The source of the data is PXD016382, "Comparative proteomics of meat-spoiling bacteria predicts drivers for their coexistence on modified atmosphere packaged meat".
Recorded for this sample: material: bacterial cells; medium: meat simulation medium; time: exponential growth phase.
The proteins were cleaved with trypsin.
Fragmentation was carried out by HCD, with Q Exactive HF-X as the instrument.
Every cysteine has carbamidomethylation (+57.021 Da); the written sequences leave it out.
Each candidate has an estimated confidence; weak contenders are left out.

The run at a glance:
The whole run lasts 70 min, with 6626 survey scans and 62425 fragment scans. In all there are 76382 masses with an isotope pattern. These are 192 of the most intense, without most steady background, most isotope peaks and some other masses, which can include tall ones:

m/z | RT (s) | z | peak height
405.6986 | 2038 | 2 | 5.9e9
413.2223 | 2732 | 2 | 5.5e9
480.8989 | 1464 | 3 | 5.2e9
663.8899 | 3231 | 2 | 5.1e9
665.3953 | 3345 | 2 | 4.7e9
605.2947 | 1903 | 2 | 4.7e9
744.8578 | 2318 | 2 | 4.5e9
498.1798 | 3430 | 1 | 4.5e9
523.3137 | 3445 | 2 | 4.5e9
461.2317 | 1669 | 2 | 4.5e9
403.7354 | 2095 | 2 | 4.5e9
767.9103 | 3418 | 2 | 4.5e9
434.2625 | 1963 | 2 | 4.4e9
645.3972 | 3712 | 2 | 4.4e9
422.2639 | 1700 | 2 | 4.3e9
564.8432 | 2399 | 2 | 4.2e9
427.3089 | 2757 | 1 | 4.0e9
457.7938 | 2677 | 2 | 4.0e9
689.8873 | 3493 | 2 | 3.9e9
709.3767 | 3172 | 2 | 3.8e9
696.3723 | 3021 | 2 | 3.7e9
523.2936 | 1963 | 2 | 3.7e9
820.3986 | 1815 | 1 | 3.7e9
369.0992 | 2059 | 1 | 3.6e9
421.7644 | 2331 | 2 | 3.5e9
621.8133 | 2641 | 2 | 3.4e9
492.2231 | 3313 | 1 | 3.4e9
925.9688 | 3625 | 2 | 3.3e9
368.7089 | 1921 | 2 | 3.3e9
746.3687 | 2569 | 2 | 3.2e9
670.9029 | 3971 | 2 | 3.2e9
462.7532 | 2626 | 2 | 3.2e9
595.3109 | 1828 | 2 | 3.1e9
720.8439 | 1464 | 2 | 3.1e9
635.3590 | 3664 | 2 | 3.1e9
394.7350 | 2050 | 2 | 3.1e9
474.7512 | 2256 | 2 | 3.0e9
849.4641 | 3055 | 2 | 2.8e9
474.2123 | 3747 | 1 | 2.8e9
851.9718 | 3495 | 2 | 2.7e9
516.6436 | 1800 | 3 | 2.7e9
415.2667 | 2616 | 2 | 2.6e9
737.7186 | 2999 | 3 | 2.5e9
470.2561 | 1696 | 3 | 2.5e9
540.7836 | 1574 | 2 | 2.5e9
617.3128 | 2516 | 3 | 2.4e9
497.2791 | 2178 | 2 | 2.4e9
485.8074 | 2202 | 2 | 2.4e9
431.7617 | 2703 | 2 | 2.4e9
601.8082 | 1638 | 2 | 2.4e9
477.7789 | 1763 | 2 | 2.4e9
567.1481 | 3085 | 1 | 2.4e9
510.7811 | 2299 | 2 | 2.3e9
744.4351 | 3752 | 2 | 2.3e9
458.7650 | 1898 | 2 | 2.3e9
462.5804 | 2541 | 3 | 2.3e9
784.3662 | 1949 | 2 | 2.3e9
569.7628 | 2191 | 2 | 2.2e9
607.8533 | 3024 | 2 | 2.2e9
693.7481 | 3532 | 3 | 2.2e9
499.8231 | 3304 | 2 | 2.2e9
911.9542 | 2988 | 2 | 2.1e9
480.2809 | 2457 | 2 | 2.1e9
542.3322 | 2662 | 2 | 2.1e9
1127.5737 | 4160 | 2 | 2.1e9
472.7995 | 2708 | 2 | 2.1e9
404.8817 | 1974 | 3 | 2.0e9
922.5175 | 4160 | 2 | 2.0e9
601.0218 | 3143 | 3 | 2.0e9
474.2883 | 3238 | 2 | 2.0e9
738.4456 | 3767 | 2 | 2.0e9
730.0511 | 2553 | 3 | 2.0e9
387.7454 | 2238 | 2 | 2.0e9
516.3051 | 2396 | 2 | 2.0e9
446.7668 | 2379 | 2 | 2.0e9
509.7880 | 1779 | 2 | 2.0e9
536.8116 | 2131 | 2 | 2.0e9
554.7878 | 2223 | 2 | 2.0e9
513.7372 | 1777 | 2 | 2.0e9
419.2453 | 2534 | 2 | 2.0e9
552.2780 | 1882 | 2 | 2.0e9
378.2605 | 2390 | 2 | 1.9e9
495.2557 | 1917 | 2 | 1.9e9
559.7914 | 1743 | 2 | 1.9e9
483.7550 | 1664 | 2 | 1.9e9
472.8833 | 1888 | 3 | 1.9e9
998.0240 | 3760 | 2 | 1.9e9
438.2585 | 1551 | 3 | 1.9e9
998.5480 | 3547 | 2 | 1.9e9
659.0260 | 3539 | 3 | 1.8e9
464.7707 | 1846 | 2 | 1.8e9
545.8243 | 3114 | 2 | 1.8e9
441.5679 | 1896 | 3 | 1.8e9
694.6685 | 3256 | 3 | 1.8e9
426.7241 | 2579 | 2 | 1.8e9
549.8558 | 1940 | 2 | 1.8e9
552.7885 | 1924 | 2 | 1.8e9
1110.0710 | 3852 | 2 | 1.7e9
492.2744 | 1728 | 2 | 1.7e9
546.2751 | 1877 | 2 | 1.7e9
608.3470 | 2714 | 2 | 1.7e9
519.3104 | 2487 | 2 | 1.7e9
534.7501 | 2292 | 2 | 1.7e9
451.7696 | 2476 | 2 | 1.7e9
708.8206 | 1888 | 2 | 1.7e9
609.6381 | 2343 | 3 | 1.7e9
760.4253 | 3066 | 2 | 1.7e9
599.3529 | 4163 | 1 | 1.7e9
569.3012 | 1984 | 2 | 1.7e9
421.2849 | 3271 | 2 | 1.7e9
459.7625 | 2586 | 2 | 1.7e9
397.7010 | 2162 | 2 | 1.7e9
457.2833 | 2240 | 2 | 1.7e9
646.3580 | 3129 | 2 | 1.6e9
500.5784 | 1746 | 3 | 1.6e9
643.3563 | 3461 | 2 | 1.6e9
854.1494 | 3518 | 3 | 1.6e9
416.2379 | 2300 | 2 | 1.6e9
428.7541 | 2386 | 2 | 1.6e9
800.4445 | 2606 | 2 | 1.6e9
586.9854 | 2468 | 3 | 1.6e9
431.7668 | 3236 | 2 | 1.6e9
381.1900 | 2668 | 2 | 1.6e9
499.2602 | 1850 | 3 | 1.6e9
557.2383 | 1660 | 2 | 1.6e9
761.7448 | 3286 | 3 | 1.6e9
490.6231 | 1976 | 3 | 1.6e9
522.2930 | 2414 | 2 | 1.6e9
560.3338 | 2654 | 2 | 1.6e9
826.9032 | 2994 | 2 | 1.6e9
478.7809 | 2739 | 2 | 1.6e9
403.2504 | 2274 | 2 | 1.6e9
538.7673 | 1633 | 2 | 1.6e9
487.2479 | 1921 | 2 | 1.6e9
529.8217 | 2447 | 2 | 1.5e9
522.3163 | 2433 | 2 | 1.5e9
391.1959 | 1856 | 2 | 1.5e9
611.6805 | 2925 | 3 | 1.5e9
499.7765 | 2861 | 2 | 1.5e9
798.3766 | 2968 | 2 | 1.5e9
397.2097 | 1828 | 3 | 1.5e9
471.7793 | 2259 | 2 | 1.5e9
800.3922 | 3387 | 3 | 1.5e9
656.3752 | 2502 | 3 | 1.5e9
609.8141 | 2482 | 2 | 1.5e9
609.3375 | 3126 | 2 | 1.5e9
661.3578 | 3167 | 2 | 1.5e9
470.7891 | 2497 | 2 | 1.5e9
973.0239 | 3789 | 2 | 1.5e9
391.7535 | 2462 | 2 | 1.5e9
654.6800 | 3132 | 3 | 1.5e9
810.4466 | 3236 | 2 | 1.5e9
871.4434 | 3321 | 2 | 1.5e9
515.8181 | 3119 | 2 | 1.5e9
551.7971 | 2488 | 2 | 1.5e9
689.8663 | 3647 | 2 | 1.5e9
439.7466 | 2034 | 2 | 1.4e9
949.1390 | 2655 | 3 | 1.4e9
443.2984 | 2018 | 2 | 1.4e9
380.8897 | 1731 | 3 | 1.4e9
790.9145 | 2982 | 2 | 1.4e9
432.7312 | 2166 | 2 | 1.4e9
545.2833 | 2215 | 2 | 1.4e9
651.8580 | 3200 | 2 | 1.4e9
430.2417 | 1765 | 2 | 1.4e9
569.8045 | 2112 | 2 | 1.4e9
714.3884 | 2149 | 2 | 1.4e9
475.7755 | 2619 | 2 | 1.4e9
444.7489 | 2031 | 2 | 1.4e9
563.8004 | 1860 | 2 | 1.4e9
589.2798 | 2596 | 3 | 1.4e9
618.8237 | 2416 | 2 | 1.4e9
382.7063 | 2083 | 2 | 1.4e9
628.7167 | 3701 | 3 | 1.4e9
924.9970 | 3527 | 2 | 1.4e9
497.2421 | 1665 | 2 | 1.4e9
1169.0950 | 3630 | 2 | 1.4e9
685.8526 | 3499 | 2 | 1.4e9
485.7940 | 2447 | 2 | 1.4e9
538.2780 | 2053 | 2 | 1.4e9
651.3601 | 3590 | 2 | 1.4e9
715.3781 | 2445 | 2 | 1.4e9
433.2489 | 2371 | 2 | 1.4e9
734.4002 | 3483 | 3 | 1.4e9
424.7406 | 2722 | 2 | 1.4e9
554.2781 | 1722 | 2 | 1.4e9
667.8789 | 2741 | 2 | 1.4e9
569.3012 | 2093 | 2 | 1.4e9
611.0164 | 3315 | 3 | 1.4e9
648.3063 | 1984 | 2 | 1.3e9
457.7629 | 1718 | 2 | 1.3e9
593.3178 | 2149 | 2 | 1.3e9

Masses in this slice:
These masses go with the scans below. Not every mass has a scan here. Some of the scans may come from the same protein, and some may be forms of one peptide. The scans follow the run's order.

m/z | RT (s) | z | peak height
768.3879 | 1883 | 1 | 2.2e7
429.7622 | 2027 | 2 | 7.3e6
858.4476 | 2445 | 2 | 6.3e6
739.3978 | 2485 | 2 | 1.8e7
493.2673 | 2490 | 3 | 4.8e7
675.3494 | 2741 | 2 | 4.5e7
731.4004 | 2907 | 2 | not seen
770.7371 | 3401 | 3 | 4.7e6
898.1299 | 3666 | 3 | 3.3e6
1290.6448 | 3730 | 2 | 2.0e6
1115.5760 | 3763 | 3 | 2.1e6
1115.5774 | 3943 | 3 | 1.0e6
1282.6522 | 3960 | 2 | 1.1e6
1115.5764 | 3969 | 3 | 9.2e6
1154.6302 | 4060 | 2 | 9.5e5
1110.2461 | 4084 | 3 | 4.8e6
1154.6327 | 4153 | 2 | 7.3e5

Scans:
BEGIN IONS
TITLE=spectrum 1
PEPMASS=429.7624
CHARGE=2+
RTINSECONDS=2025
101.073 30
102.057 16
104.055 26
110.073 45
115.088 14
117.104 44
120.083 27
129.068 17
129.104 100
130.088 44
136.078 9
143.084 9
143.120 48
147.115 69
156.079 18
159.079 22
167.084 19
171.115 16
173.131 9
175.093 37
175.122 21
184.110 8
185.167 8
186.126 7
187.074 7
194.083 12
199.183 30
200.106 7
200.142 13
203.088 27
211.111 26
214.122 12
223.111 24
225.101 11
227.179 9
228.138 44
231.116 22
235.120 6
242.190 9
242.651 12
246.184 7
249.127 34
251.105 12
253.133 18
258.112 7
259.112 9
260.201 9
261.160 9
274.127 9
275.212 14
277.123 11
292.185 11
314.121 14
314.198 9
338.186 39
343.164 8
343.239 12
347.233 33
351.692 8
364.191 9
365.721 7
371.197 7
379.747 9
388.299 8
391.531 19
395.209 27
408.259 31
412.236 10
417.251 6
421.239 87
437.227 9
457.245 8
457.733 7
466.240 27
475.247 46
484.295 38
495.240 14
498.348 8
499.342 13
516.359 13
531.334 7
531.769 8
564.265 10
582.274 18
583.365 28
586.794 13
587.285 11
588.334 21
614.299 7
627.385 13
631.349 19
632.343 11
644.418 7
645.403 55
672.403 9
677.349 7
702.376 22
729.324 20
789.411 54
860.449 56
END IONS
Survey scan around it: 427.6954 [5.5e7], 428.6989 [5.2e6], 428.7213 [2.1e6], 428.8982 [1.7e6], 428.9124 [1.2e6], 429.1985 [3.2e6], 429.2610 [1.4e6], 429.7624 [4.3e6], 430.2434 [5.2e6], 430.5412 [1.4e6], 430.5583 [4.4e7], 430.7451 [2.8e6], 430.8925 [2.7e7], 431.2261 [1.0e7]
Peptide: (carb)-GIEQLKK
ID confidence: 85%
Other contenders: -
From: ATP-dependent 6-phosphofructokinase (pfkA, A0AAW9JY02)
What each peak is: imm. Q 101.073; imm. E 102.057; y1-H2O+ 129.104; y1-NH3+ 130.088; y1+ 147.115; a2+ 186.126; b2+ 214.122; y2+ 275.212; y5-H2O++ 314.198; b3+ 343.164; y6++ 379.747; y3+ 388.299; y4-H2O+ 498.348; y4+ 516.359; y5-H2O+ 627.385; y5+ 645.403

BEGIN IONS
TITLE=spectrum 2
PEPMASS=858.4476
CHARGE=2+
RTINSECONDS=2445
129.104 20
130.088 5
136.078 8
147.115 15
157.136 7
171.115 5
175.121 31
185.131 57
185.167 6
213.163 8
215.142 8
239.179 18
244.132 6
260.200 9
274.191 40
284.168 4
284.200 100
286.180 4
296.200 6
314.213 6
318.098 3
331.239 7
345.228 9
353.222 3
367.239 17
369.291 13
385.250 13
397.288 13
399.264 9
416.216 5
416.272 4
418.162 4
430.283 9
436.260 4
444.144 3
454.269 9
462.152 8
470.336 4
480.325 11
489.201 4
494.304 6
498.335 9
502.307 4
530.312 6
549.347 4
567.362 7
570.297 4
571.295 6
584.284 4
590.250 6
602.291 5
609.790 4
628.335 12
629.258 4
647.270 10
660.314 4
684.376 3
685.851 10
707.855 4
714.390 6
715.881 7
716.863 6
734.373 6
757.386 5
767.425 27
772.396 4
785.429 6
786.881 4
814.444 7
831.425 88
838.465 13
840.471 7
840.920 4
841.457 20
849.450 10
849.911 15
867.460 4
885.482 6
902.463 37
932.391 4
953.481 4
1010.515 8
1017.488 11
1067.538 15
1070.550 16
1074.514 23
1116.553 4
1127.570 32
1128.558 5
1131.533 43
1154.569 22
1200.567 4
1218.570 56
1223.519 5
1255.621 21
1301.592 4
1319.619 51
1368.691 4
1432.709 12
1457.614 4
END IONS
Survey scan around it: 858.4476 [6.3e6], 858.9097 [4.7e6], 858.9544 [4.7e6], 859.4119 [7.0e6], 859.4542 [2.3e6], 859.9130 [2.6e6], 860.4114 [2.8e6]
Peptide: IAVLTSGGDAPGM(ox)NAAVR
ID confidence: 90%
Other contenders: -
From: ATP-dependent 6-phosphofructokinase (pfkA, A0AAW9JY02)
What each peak is: a2+ 157.136; internal AV 171.115; y1+ 175.121; b2+ 185.131; internal VL-CO 185.167; internal VL 213.163; internal LT 215.142; y2+ 274.191; b3+ 284.200; internal VLT-H2O 296.200; internal VLT 314.213; y3+ 345.228; a4+ 369.291; internal AVLT 385.250; b4+ 397.288; b5-H2O+ 480.325; b5+ 498.335; y5+ 530.312; b6-H2O+ 567.362; y13++ 609.790; y14++ 660.314; y15-H2O++ 707.855; y15++ 716.863; y7+ 734.373; y16-H2O++ 757.386; y8-CH4SO+ 767.425; b9+ 814.444; y8+ 831.425; y9-CH4SO+ 838.465; p-H2O++ 849.450; b10+ 885.482; y9+ 902.463; y11-CH4SO+ 1010.515; y10+ 1017.488; y12-CH4SO+ 1067.538; y11+ 1074.514; y12+ 1131.533; y13-CH4SO+ 1154.569; y13-H2O+ 1200.567; y13+ 1218.570; y14-CH4SO+ 1255.621; y14+ 1319.619; y15+ 1432.709
Likely co-fragmented peptide: GSSDDKGPGMAGYYALK (2+, m/z 858.91): y1+ 147.115; y2+ 260.200; y3+ 331.239; b5+ 462.152; y4+ 494.304; b6+ 590.250; b7+ 647.270; y6+ 714.390; y7+ 785.429; b10+ 932.391; y10+ 1070.550; y11+ 1127.570; b13+ 1223.519; b15+ 1457.614

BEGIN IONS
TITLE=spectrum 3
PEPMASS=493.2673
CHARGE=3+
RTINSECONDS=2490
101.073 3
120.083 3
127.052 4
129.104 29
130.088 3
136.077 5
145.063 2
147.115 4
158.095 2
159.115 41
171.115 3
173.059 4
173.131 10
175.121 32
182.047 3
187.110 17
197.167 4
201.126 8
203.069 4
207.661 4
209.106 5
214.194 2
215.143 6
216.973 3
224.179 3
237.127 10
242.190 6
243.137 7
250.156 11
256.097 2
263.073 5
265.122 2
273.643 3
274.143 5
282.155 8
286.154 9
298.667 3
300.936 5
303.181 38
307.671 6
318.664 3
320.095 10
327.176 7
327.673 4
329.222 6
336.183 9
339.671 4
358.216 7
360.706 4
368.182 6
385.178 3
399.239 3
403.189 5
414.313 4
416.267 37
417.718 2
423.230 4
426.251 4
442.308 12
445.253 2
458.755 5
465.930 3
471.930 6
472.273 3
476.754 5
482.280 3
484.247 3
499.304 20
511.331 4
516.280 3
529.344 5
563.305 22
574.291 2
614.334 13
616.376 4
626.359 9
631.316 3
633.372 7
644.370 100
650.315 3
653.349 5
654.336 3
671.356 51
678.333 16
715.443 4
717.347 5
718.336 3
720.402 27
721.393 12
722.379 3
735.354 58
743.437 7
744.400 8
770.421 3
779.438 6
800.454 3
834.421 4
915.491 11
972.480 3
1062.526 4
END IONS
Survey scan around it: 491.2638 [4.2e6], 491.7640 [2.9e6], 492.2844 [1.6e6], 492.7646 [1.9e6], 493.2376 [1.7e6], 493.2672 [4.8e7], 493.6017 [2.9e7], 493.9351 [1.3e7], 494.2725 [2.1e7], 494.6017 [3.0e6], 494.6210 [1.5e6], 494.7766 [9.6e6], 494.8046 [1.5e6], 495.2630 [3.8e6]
Peptide: KLSISDVGDM(ox)IQR
ID confidence: 99%
Other contenders: -
From: ATP-dependent 6-phosphofructokinase (pfkA, A0AAW9JY02)
What each peak is: imm. Q 101.073; internal GD-CO 145.063; y1-NH3+ 158.095; internal GD 173.059; internal LS-CO 173.131; y1+ 175.121; internal LS 201.126; internal SD 203.069; a2+ 214.194; b2-H2O+ 224.179; b2+ 242.190; y4-CH4SO++ 250.156; internal DM(ox) 263.073; y4-NH3++ 273.643; y4++ 282.155; y2-NH3+ 286.154; y2+ 303.181; y5-CH4SO++ 307.671; internal GDM(ox) 320.095; b3+ 329.222; y6-CH4SO++ 336.183; y5++ 339.671; y6++ 368.182; y3-NH3+ 399.239; internal SISD 403.189; a4+ 414.313; y3+ 416.267; y7++ 417.718; b4+ 442.308; p-CH4SO+++ 471.930; y4-CH4SO+ 499.304; b5-H2O+ 511.331; b5+ 529.344; y4+ 563.305; y5-CH4SO+ 614.334; a6+ 616.376; b6-H2O+ 626.359; b6+ 644.370; y6-CH4SO+ 671.356; y5+ 678.333; a7+ 715.443; y6-H2O+ 717.347; y6+ 735.354; b7+ 743.437; y7-CH4SO+ 770.421; y7+ 834.421; b9+ 915.491; b10+ 1062.526

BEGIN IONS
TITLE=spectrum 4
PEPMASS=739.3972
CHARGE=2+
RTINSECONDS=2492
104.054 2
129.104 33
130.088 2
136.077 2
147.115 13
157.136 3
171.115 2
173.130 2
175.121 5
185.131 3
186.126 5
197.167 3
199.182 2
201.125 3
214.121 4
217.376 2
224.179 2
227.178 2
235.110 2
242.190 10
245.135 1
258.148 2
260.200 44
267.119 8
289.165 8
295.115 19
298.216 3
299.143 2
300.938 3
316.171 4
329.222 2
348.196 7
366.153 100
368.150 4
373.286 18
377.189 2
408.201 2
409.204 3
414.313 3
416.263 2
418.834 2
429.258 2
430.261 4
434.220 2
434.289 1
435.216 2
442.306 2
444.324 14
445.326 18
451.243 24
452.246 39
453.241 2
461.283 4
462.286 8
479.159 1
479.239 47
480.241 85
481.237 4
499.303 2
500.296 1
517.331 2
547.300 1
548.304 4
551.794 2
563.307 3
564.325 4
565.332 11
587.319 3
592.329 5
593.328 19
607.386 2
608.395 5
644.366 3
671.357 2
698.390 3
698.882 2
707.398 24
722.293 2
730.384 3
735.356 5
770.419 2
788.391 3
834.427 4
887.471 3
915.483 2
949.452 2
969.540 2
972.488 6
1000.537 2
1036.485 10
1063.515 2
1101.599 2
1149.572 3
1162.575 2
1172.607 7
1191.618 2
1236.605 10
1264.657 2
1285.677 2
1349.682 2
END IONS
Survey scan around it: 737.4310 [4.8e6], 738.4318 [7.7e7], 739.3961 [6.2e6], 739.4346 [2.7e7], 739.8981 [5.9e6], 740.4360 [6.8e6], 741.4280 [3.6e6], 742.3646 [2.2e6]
The same neutral mass as scan 3, at another charge and at about the same time. Recurring here: that scan's b4+, b6+, b9+, y1+, y3+, y4+, y6+ and y7+.
Peptide: KLSISDVGDM(ox)IQR
ID confidence: 90%
Other contenders: -
From: ATP-dependent 6-phosphofructokinase (pfkA, A0AAW9JY02)
What each peak is: imm. M 104.054; y1+ 175.121; b2-H2O+ 224.179; b2+ 242.190; b3+ 329.222; y7-NH3++ 409.204; a4+ 414.313; y3+ 416.263; b4+ 442.306; y4-CH4SO+ 499.303; y4+ 563.307; b6+ 644.366; y6-CH4SO+ 671.357; p-CH4SO++ 707.398; p-H2O++ 730.384; y6+ 735.356; y7+ 834.427; b9+ 915.483; y8+ 949.452; y9-CH4SO+ 972.488; y9+ 1036.485; y10+ 1149.572; y11-CH4SO+ 1172.607; y11+ 1236.605; b12-H2O+ 1285.677; y12+ 1349.682

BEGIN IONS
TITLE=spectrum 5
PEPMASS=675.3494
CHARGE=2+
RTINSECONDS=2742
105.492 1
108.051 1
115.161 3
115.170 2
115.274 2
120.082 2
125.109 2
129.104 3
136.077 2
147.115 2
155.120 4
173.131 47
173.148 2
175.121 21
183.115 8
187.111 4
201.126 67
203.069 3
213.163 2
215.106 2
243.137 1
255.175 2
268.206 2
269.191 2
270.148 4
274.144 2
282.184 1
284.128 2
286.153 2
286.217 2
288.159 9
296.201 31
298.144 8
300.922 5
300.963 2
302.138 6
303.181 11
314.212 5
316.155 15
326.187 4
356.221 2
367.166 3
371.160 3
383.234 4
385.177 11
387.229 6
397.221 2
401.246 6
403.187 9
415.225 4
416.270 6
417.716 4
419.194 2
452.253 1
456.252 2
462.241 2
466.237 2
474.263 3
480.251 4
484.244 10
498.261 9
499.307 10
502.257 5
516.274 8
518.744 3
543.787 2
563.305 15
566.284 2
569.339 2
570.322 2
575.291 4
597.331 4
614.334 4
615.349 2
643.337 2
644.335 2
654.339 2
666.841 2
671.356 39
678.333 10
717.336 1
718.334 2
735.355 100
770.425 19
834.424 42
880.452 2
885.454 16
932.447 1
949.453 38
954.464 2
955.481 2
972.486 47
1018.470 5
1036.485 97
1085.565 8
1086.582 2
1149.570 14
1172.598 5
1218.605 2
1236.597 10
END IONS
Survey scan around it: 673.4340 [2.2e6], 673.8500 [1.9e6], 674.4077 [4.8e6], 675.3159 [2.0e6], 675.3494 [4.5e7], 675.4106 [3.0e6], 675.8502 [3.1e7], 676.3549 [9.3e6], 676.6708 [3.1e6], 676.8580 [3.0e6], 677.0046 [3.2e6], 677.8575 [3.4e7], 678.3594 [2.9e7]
Relative to scan 4, the neutral mass is about 128.10 Da lighter. Recurring here: that scan's y3+, y4+, y6+, y7+, y8+, y9+, y10+ and y11+. Shifted by that mass: that scan's b3+ to 201.126 (b2+ here), b4+ to 314.212 (b3+ here), b6+ to 516.274 (b5+ here).
Peptide: LSISDVGDM(ox)IQR
ID confidence: 99%
Other contenders: -
From: ATP-dependent 6-phosphofructokinase (pfkA, A0AAW9JY02)
What each peak is: a2+ 173.131; y1+ 175.121; b2-H2O+ 183.115; internal DV-CO 187.111; b2+ 201.126; internal SD 203.069; internal DV 215.106; internal SIS-H2O 270.148; internal SDV-H2O 284.128; y2-NH3+ 286.153; a3+ 286.217; internal SIS 288.159; b3-H2O+ 296.201; internal ISD-H2O 298.144; internal SDV 302.138; y2+ 303.181; b3+ 314.212; internal ISD 316.155; b4-H2O+ 383.234; b4+ 401.246; internal SISD 403.187; internal ISDV 415.225; y3+ 416.270; y7++ 417.716; b5-H2O+ 498.261; y4-CH4SO+ 499.307; b5+ 516.274; y9++ 518.744; y4+ 563.305; y10-H2O++ 566.284; y10++ 575.291; b6-H2O+ 597.331; y5-CH4SO+ 614.334; b6+ 615.349; p-NH3++ 666.841; y6-CH4SO+ 671.356; y5+ 678.333; y6-NH3+ 718.334; y6+ 735.355; y7-CH4SO+ 770.425; y7+ 834.424; y8-CH4SO+ 885.454; y8+ 949.453; y9-CH4SO+ 972.486; y9-H2O+ 1018.470; y9+ 1036.485; y10+ 1149.570; y11-CH4SO+ 1172.598; y11-H2O+ 1218.605; y11+ 1236.597

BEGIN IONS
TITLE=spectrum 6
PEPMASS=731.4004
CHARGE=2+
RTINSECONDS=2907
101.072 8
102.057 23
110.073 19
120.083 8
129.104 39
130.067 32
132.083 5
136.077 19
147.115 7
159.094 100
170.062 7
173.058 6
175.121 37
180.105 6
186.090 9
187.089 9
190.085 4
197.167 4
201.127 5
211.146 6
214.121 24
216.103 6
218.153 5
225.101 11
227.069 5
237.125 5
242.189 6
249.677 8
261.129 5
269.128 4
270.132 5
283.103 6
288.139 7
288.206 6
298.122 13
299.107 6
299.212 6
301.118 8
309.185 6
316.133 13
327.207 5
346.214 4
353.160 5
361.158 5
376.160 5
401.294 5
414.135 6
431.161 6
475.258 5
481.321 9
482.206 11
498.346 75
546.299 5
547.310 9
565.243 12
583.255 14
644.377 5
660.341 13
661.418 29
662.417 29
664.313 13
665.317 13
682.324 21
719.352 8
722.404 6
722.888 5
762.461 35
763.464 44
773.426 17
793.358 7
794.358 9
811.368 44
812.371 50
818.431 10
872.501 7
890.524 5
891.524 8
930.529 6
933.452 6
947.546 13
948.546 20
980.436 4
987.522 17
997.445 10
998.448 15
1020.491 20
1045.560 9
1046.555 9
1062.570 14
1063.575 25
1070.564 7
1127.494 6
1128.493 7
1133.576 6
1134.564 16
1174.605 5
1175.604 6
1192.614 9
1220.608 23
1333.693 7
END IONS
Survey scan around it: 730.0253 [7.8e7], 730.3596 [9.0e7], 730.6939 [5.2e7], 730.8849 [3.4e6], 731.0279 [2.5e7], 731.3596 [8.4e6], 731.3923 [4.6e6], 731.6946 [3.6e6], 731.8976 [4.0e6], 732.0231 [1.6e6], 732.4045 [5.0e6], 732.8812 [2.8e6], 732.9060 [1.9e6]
Compared with scan 4, the neutral mass is about 15.99 Da lighter. The peaks in common include that scan's b2+ and y1+. Shifted by that mass: that scan's y4+ to 547.310, y7+ to 818.431, y8+ to 933.452, y9+ to 1020.491, y10+ to 1133.576.
Peptide: KLSISDVGDMIQR
ID confidence: 90%
Other contenders: -
From: ATP-dependent 6-phosphofructokinase (pfkA, A0AAW9JY02)
What each peak is: imm. Q 101.072; y1+ 175.121; b2+ 242.189; y4+ 547.310; p-NH3++ 722.888; y7+ 818.431; y8+ 933.452; y9+ 1020.491; y10+ 1133.576; y11+ 1220.608; y12+ 1333.693
Likely co-fragmented peptide: HSQETVEWEDGQTYPLIR (3+, m/z 730.03): b2+ 225.101; y2+ 288.206; b3+ 353.160; y3+ 401.294; b4+ 482.206; y4+ 498.346; b5+ 583.255; b6+ 682.324; y6+ 762.461; b7+ 811.368; y7+ 890.524; y8+ 947.546; b8+ 997.445; y9+ 1062.570

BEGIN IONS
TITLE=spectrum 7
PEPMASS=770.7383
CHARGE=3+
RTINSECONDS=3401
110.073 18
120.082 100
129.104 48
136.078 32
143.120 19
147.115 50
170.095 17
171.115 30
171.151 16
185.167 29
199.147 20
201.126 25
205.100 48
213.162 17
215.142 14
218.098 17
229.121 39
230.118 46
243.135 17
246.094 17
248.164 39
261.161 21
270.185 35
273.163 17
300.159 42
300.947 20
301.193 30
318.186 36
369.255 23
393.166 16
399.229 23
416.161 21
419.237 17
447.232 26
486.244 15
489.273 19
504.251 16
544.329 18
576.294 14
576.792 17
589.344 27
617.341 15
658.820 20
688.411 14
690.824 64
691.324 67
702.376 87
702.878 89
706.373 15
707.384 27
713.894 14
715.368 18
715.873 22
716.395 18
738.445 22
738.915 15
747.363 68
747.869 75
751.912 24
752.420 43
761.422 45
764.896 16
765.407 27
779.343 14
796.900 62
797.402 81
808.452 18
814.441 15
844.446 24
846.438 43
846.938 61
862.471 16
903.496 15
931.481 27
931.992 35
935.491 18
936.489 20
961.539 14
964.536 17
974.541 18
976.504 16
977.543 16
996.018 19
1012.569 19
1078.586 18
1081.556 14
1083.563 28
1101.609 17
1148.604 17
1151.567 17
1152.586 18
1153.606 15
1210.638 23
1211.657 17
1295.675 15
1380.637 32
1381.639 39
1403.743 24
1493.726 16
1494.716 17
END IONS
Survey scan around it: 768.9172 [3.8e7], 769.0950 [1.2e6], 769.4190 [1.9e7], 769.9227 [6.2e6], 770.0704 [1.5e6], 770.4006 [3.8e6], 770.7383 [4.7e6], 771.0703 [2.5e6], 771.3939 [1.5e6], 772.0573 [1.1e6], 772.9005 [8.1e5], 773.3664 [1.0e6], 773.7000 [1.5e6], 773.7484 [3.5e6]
Peptide: FGIEGLVVIGGDGSYHGAM(ox)ALTK as its M+2 isotope
ID confidence: 99%
Other contenders: -
From: ATP-dependent 6-phosphofructokinase (pfkA, A0AAW9JY02)
What each peak is: imm. H 110.073; imm. F 120.082; y1-H2O+ 129.104; imm. Y 136.078; y1+ 147.115; b2+ 205.100; y2+ 248.164; internal GLV 270.185; internal GIE 300.159; b3+ 318.186; internal GLVV 369.255; internal EGLV 399.229; a4+ 419.237; b4+ 447.232; b5-H2O+ 486.244; b5+ 504.251; y11++ 576.294; y11++ isotope 576.792; a6+ 589.344; b6+ 617.341; y14-CH4SO++ 658.820; y14++ 690.824; y14++ isotope 691.324; y7+ 707.384; y15-CH4SO++ 715.368; y15-CH4SO++ isotope 715.873; y15++ 747.363; y15++ isotope 747.869; y16++ 796.900; y16++ isotope 797.402; y17-CH4SO++ 814.441; y8+ 844.446; y17++ 846.438; y17++ isotope 846.938; y19++ 931.481; y20++ 996.018; b22++ 1081.556; y11+ 1151.567; y14+ 1380.637; y14+ isotope 1381.639; y15+ 1493.726

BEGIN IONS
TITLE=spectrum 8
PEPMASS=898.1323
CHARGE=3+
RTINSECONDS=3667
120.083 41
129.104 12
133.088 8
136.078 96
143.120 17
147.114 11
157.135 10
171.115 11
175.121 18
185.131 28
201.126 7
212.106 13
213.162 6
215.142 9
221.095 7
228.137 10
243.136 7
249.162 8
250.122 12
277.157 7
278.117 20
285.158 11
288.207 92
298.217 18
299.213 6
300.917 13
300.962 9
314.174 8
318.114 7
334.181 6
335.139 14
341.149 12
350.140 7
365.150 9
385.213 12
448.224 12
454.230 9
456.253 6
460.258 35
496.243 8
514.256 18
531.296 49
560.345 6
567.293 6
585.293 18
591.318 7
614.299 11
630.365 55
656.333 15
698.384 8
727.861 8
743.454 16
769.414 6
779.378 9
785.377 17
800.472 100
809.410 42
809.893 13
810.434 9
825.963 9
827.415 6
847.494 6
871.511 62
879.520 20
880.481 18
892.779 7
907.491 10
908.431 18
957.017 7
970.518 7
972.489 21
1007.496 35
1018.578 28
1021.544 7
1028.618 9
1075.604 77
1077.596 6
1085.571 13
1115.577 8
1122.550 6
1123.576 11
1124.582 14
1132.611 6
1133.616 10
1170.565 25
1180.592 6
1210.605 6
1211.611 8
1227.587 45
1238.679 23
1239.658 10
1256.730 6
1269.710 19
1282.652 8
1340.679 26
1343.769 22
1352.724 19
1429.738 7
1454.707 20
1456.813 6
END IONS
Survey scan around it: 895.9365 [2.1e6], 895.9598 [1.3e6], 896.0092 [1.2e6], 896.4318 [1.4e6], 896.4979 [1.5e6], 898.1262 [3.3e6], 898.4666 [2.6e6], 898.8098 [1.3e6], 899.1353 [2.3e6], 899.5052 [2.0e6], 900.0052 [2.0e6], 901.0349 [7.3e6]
Peptide: KGIYEGMEVYGINYGFAGLVAGDIR
ID confidence: 99%
Other contenders: -
From: ATP-dependent 6-phosphofructokinase (pfkA, A0AAW9JY02)
What each peak is: imm. F 120.083; imm. Y 136.078; internal GI-CO 143.120; internal GI 171.115; y1+ 175.121; internal LV 213.162; internal YG 221.095; internal IN 228.137; internal IY-CO 249.162; internal NY-CO 250.122; internal IY 277.157; internal NY 278.117; internal GIN 285.158; y2+ 288.207; b3+ 299.213; internal EGM 318.114; internal GIY 334.181; internal NYG 335.139; internal YEG 350.140; internal YGIN 448.224; y4+ 460.258; y5+ 531.296; b5+ 591.318; b11++ 614.299; y6+ 630.365; b13++ 727.861; y7+ 743.454; b7+ 779.378; y8+ 800.472; y9+ 871.511; b8+ 908.431; b9+ 1007.496; y10+ 1018.578; y11+ 1075.604; b10+ 1170.565; b11+ 1227.587; y12+ 1238.679; y24++ 1282.652; b12+ 1340.679; y13+ 1352.724; b13+ 1454.707
Likely co-fragmented peptide: NPEISEVNQLITALQK (2+, m/z 899.00): y1+ 147.114; b2+ 212.106; b3+ 341.149; y5+ 560.345; y9+ 1028.618; y11+ 1256.730; y12+ 1343.769

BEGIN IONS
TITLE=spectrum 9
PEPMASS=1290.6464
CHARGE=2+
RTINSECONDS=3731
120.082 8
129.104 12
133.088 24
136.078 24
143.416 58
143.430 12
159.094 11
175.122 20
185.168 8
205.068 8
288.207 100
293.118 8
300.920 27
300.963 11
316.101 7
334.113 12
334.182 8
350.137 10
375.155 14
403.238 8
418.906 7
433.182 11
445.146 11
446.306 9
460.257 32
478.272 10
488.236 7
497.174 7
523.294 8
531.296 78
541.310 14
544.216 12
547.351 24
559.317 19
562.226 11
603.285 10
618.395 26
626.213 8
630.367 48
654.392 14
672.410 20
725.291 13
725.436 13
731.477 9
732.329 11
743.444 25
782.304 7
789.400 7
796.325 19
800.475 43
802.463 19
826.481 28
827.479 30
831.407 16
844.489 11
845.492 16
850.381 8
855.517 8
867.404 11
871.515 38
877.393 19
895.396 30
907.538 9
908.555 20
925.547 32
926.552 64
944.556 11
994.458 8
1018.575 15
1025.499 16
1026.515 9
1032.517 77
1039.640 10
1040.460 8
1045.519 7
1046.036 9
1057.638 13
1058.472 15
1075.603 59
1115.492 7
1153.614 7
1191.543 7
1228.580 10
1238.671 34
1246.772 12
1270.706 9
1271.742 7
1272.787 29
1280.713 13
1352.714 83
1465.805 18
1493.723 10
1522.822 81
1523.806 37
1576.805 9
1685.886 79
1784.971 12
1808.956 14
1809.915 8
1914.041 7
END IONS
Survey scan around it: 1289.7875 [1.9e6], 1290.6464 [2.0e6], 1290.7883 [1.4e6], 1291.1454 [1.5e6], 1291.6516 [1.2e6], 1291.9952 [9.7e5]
Compared with scan 8, the neutral mass is about 112.10 Da lighter. Recurring here: that scan's y6+, y7+, y8+, y9+, y10+, y11+, y12+ and y13+. Moved by the same mass: scan 8's b8+ to 796.325 (b7+ here), b9+ to 895.396 (b8+ here), b10+ to 1058.472 (b9+ here), b11+ to 1115.492 (b10+ here), b12+ to 1228.580 (b11+ here).
Peptide: GIYEGM(ox)EVYGINYGFAGLVAGDIR
ID confidence: 99%
Other contenders: -
From: ATP-dependent 6-phosphofructokinase (pfkA, A0AAW9JY02)
What each peak is: imm. F 120.082; imm. Y 136.078; y1+ 175.122; internal GM(ox) 205.068; y2+ 288.207; internal YE 293.118; internal EGM(ox)-H2O 316.101; internal EGM(ox) 334.113; b3+ 334.182; internal YEG 350.137; y3+ 403.238; internal GM(ox)EV 433.182; y4+ 460.257; internal YEGM(ox) 497.174; y5+ 531.296; b6-CH4SO+ 603.285; y6+ 630.367; y7-H2O+ 725.436; b7-CH4SO+ 732.329; y7+ 743.444; b7+ 796.325; y8+ 800.475; a8+ 867.404; y9+ 871.515; b8-H2O+ 877.393; b8+ 895.396; y10+ 1018.575; b9-H2O+ 1040.460; b9+ 1058.472; y11+ 1075.603; b10+ 1115.492; b11+ 1228.580; y12+ 1238.671; y13+ 1352.714; y14+ 1465.805; y15+ 1522.822; y16+ 1685.886; y17+ 1784.971

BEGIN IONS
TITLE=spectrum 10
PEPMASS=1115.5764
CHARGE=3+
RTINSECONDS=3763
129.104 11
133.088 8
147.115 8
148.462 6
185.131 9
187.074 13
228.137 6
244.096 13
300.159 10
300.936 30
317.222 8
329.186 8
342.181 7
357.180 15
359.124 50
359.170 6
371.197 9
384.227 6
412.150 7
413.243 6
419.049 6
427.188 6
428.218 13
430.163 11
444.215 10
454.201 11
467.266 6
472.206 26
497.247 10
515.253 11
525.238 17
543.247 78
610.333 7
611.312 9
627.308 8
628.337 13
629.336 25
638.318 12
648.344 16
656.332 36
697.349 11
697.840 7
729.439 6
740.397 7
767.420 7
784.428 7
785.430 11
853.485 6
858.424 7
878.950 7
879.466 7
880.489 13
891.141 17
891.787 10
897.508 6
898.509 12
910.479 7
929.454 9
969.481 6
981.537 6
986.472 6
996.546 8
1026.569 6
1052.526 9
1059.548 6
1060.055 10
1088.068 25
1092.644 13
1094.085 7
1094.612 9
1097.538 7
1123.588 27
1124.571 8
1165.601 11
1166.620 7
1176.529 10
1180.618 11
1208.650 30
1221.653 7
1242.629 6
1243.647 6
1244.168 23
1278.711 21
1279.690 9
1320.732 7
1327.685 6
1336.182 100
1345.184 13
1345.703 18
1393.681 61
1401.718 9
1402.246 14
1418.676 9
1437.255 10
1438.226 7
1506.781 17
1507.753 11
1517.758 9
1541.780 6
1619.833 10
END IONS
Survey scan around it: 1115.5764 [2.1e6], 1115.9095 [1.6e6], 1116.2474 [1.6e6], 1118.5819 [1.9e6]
Peptide: DAGDIALW(ox)AGIAGGAEQIIIPEKEFDMAEVAK
ID confidence: 90%
Other contenders: -
From: ATP-dependent 6-phosphofructokinase (pfkA, A0AAW9JY02)
What each peak is: y1-H2O+ 129.104; y1+ 147.115; internal IA 185.131; b2+ 187.074; b3+ 244.096; internal DIA 300.159; y3+ 317.222; internal AGDI 357.180; b4+ 359.124; internal EQI 371.197; internal DIAL 413.243; a5+ 444.215; b5-H2O+ 454.201; b5+ 472.206; a6+ 515.253; b6-H2O+ 525.238; b6+ 543.247; a7+ 628.337; b7-H2O+ 638.318; y6+ 648.344; b7+ 656.332; y12++ 697.349; b9+ 929.454; b10+ 986.472; y19++ 1059.548; y19++ isotope 1060.055; y20++ 1088.068; y21++ 1123.588; y23++ 1208.650; y24++ 1244.168; y25-H2O++ 1336.182; y25++ 1345.184; y12+ 1393.681; y26++ 1401.718; y27++ 1437.255; y13+ 1506.781; y14+ 1619.833

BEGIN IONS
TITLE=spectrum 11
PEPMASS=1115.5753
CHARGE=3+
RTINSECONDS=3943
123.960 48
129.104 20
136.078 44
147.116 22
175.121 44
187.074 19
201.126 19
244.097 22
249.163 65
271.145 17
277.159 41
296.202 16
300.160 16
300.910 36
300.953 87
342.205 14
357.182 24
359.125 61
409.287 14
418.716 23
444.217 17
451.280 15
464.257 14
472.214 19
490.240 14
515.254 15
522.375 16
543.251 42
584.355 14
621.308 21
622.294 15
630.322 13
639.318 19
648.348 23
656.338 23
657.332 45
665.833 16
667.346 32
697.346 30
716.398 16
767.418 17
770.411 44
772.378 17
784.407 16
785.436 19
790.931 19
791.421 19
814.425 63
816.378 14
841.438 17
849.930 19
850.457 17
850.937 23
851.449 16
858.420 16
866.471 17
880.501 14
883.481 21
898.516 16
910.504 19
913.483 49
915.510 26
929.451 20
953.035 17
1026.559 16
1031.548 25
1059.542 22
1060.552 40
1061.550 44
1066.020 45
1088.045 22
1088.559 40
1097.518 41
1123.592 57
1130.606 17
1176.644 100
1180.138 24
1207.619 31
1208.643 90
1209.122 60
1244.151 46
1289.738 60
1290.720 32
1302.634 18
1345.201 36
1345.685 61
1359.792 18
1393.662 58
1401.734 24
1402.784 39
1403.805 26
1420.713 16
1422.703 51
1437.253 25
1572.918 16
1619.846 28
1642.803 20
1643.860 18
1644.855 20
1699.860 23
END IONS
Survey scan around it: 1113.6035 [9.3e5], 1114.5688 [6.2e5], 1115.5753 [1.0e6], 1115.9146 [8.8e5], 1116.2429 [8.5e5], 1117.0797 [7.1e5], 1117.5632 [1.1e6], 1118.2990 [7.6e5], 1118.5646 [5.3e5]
Same precursor as scan 10, but 3 min later. Recurring here: scan 10's y19++, y20++, y21++, y23++, y24++, y25++, y26++ and y27++.
Peptide: DAGDIALW(ox)AGIAGGAEQIIIPEKEFDMAEVAK
ID confidence: 90%
Other contenders: -
From: ATP-dependent 6-phosphofructokinase (pfkA, A0AAW9JY02)
What each peak is: y1-H2O+ 129.104; y1+ 147.116; b2+ 187.074; y2-NH3+ 201.126; b3+ 244.097; internal DIA 300.160; internal AGDI 357.182; b4+ 359.125; a5+ 444.217; b5+ 472.214; a6+ 515.254; b6+ 543.251; y6-H2O+ 630.322; y6+ 648.348; b7+ 656.338; y12++ 697.346; b8+ 858.420; b9+ 929.451; y19++ 1059.542; y20++ 1088.045; y21++ 1123.592; y22++ 1180.138; y23++ 1208.643; b24-H2O++ 1209.122; y24++ 1244.151; y25++ 1345.201; y12+ 1393.662; y26++ 1401.734; y27++ 1437.253; y14+ 1619.846

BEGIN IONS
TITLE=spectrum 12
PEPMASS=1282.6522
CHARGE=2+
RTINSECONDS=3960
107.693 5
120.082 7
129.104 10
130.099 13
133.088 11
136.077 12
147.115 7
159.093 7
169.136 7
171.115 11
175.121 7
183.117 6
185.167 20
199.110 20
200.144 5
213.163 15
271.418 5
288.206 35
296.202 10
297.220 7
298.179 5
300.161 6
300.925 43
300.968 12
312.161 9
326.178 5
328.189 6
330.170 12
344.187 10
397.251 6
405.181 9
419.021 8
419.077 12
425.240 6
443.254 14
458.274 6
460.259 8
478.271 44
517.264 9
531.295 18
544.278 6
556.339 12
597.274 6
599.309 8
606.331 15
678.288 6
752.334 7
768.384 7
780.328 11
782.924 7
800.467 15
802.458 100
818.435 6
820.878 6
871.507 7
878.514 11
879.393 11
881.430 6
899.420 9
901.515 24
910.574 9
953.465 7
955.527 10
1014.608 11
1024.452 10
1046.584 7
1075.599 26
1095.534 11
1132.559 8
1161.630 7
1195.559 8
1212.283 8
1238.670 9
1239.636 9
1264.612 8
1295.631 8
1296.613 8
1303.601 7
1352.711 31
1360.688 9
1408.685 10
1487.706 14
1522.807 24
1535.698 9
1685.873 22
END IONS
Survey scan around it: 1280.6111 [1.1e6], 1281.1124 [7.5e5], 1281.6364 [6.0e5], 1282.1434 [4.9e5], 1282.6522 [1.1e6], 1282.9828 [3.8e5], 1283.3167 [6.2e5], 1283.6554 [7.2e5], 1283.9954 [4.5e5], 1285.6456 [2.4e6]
Compared with scan 9, this peptide measures about 15.99 Da lighter. The peaks in common include that scan's y5+, y8+, y9+, y11+, y12+, y13+, y15+ and y16+. Shifted by that mass: that scan's b7+ to 780.328, b8+ to 879.393.
Peptide: GIYEGMEVYGINYGFAGLVAGDIR
ID confidence: 99%
Other contenders: -
From: ATP-dependent 6-phosphofructokinase (pfkA, A0AAW9JY02)
What each peak is: imm. F 120.082; imm. Y 136.077; b2+ 171.115; y1+ 175.121; y2+ 288.206; y4+ 460.259; y5+ 531.295; a7+ 752.334; b7+ 780.328; y8+ 800.467; y9+ 871.507; b8+ 879.393; b9-H2O+ 1024.452; y11+ 1075.599; y12+ 1238.670; y13+ 1352.711; y15+ 1522.807; y16+ 1685.873

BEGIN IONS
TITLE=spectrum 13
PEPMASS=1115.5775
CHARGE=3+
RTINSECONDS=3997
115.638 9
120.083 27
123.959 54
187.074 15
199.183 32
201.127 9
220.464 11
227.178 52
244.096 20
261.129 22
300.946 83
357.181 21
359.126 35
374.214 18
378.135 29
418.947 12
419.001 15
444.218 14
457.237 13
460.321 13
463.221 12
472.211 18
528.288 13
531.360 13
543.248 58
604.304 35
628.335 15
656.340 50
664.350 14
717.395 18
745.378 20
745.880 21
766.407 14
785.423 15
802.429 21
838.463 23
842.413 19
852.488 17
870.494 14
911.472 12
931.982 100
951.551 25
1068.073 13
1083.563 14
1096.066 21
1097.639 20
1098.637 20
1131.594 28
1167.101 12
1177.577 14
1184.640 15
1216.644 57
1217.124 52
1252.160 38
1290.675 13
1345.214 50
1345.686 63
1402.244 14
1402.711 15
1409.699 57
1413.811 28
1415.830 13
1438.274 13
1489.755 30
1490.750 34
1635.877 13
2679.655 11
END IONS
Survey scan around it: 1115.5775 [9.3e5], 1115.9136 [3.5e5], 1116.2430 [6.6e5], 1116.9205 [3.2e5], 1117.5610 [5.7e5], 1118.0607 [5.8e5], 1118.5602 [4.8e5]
Peptide: DAGDIALWAGIAGGAEQIIIPEKEFDM(ox)AEVAK
ID confidence: 40%
Other contenders: -
From: ATP-dependent 6-phosphofructokinase (pfkA, A0AAW9JY02), if the peptide is right
What each peak is: imm. F 120.083; b2+ 187.074; y2-NH3+ 201.127; b3+ 244.096; b4+ 359.126; a5+ 444.218; b5+ 472.211; b6+ 543.248; a7+ 628.335; b7+ 656.340; y6+ 664.350; b8+ 842.413; b11+ 1083.563; y20++ 1096.066; y21++ 1131.594; y23-CH4SO++ 1184.640; y23++ 1216.644; y24++ 1252.160; y25++ 1345.214; y12-CH4SO+ 1345.686

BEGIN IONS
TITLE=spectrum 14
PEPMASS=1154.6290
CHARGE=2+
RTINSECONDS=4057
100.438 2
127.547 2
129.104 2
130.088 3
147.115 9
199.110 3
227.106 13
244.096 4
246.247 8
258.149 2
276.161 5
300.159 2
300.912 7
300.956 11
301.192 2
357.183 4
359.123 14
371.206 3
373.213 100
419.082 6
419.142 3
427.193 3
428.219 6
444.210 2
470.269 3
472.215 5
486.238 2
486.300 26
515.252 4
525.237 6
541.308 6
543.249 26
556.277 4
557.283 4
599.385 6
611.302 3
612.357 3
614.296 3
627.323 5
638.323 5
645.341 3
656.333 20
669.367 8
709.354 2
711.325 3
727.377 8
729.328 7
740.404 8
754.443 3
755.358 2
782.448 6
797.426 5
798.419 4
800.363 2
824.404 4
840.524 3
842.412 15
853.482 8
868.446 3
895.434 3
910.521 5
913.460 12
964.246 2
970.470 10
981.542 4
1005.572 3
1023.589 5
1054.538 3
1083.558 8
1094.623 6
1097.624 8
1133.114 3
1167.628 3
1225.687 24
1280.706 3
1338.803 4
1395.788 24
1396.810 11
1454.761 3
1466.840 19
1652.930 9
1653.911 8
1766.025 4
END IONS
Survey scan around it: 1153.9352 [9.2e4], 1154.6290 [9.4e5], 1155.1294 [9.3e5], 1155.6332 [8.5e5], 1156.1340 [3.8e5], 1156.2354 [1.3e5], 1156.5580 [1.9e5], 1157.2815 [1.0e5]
Relative to scan 11, the neutral mass is about 1036.46 Da lighter. Shared peaks include scan 11's b3+, b4+, b5+, b6+, b7+ and y1+.
Peptide: DAGDIALWAGIAGGAEQIIIPEK
ID confidence: 99%
Other contenders: -
From: ATP-dependent 6-phosphofructokinase (pfkA, A0AAW9JY02)
What each peak is: y1-H2O+ 129.104; y1-NH3+ 130.088; y1+ 147.115; internal PE-CO 199.110; internal PE 227.106; b3+ 244.096; y2-H2O+ 258.149; y2+ 276.161; internal DIA 300.159; internal AGDI 357.183; b4+ 359.123; y3+ 373.213; b5+ 472.215; y4+ 486.300; a6+ 515.252; b6-H2O+ 525.237; b6+ 543.249; y5+ 599.385; b7-H2O+ 638.323; b7+ 656.333; b8-H2O+ 824.404; y7+ 840.524; b8+ 842.412; b9-H2O+ 895.434; y18-NH3++ 910.521; b9+ 913.460; b10+ 970.470; y9-NH3+ 1023.589; b11+ 1083.558; y10+ 1097.624; y12+ 1225.687; y13+ 1338.803; y14+ 1395.788; y15+ 1466.840; y16+ 1652.930; y17+ 1766.025

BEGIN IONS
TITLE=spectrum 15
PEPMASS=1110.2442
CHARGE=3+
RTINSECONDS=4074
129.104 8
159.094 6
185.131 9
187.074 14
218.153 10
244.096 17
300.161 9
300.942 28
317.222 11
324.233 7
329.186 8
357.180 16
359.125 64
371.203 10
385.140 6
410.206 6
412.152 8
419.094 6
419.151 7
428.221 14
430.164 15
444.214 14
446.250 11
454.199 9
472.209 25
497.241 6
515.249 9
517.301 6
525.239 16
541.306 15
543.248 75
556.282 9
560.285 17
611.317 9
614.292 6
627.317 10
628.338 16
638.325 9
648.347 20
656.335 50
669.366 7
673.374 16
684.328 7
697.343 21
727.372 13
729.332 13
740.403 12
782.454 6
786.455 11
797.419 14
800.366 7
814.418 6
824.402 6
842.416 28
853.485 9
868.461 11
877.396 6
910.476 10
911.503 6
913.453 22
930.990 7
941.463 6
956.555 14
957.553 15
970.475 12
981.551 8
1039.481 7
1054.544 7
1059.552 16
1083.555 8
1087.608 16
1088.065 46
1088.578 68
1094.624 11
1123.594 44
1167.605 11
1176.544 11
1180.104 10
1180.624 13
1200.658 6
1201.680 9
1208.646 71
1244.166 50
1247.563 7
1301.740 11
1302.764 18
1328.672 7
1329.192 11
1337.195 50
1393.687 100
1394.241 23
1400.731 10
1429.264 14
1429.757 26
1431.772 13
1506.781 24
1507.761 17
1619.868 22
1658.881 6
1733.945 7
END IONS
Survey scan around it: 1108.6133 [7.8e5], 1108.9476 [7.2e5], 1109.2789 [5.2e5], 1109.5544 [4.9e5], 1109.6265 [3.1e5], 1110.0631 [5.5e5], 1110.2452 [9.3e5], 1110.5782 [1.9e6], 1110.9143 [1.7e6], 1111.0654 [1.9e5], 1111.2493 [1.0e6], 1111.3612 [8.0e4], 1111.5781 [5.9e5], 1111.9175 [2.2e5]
Compared with scan 11, this peptide measures about 15.99 Da lighter. Shared peaks include that scan's y12+, y12++, y14+, y19++, y20++, y21++, y23++ and y24++. Shifted by that mass, divided by the ion's charge: scan 11's b8+ to 842.416, b9+ to 913.453, y25++ to 1337.195, y27++ to 1429.264.
Peptide: DAGDIALWAGIAGGAEQIIIPEKEFDMAEVAK
ID confidence: 99%
Other contenders: -
From: ATP-dependent 6-phosphofructokinase (pfkA, A0AAW9JY02)
What each peak is: y1-H2O+ 129.104; imm. W 159.094; internal IA 185.131; b2+ 187.074; y2+ 218.153; b3+ 244.096; internal DIA 300.161; y3+ 317.222; internal IIP 324.233; internal AGDI 357.180; b4+ 359.125; a5+ 444.214; b5-H2O+ 454.199; b5+ 472.209; a6+ 515.249; y5+ 517.301; b6-H2O+ 525.239; b6+ 543.248; a7+ 628.338; b7-H2O+ 638.325; y6+ 648.347; b7+ 656.335; y12++ 697.343; a8+ 814.418; b8-H2O+ 824.402; b8+ 842.416; b9+ 913.453; y16++ 930.990; b10+ 970.475; y9+ 1039.481; y19++ 1059.552; b11+ 1083.555; y20++ 1088.065; y21++ 1123.594; y10+ 1167.605; y23++ 1208.646; y24++ 1244.166; y25-NH3++ 1328.672; y25++ 1337.195; y12+ 1393.687; y27++ 1429.264; y27++ isotope 1429.757; y13+ 1506.781; y14+ 1619.868

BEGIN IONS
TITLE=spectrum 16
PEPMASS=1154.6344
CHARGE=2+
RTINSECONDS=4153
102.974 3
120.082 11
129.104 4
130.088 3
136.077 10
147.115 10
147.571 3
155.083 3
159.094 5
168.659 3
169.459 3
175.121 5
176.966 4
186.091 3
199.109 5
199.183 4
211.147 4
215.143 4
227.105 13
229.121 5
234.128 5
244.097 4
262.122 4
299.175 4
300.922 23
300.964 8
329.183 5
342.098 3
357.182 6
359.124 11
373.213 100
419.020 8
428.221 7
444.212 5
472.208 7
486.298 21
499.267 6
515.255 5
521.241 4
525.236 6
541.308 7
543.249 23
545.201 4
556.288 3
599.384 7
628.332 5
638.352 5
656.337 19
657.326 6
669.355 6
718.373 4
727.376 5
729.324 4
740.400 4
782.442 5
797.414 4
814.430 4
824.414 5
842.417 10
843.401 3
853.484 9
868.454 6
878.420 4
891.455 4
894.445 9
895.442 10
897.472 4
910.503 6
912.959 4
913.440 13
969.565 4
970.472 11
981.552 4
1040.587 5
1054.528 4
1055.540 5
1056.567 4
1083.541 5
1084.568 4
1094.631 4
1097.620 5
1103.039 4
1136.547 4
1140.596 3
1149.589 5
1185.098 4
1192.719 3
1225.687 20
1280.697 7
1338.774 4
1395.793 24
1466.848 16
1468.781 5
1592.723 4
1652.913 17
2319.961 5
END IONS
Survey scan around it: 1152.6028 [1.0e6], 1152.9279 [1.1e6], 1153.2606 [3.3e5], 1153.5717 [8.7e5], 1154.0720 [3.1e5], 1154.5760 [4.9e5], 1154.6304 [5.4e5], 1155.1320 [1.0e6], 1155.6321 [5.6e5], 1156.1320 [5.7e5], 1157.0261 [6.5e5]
The same precursor as scan 14, but 2 min later. The peaks in common include scan 14's y4+, y5+, y10+, y12+, y13+, y14+, y15+ and y16+.
Peptide: DAGDIALWAGIAGGAEQIIIPEK
ID confidence: 99%
Other contenders: -
From: ATP-dependent 6-phosphofructokinase (pfkA, A0AAW9JY02)
What each peak is: y1-H2O+ 129.104; y1-NH3+ 130.088; y1+ 147.115; imm. W 159.094; internal PE-CO 199.109; internal IP 211.147; internal PE 227.105; internal DI 229.121; b3+ 244.097; internal GIAG 299.175; internal AGDI 357.182; b4+ 359.124; y3+ 373.213; a5+ 444.212; b5+ 472.208; y4+ 486.298; a6+ 515.255; b6-H2O+ 525.236; b6+ 543.249; y5+ 599.384; a7+ 628.332; b7+ 656.337; b8-H2O+ 824.414; b8+ 842.417; b9-H2O+ 895.442; y18-NH3++ 910.503; b9+ 913.440; y8+ 969.565; b10+ 970.472; y9+ 1040.587; b11+ 1083.541; y10+ 1097.620; y12+ 1225.687; y13+ 1338.774; y14+ 1395.793; y15+ 1466.848; y16+ 1652.913

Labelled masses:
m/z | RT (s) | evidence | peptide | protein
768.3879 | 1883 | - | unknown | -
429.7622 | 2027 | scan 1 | (carb)-GIEQLKK | pfkA
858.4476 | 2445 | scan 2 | IAVLTSGGDAPGM(ox)NAAVR | pfkA
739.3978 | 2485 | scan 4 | KLSISDVGDM(ox)IQR | pfkA
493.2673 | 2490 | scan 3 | KLSISDVGDM(ox)IQR | pfkA
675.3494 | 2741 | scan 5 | LSISDVGDM(ox)IQR | pfkA
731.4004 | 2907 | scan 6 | KLSISDVGDMIQR | pfkA
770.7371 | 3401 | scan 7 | FGIEGLVVIGGDGSYHGAM(ox)ALTK as its M+2 isotope | pfkA
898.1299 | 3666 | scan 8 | KGIYEGMEVYGINYGFAGLVAGDIR | pfkA
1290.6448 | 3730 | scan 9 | GIYEGM(ox)EVYGINYGFAGLVAGDIR | pfkA
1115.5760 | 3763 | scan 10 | DAGDIALW(ox)AGIAGGAEQIIIPEKEFDMAEVAK | pfkA
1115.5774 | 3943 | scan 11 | DAGDIALW(ox)AGIAGGAEQIIIPEKEFDMAEVAK | pfkA
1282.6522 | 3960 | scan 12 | GIYEGMEVYGINYGFAGLVAGDIR | pfkA
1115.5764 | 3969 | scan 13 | DAGDIALWAGIAGGAEQIIIPEKEFDM(ox)AEVAK (only a guess) | pfkA, if the peptide is right
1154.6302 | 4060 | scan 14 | DAGDIALWAGIAGGAEQIIIPEK | pfkA
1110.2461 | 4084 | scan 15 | DAGDIALWAGIAGGAEQIIIPEKEFDMAEVAK | pfkA
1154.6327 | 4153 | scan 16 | DAGDIALWAGIAGGAEQIIIPEK | pfkA

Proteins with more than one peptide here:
- Scans 1, 2, 3, 4, 5, 6, 7, 8, 9, 10, 11, 12, 14, 15 and 16: 9 peptides of ATP-dependent 6-phosphofructokinase (pfkA, A0AAW9JY02). These scans cover residues 4-21, 26-63, 85-114 and 172-203 of its 320 residues. Scan 13 may belong here too.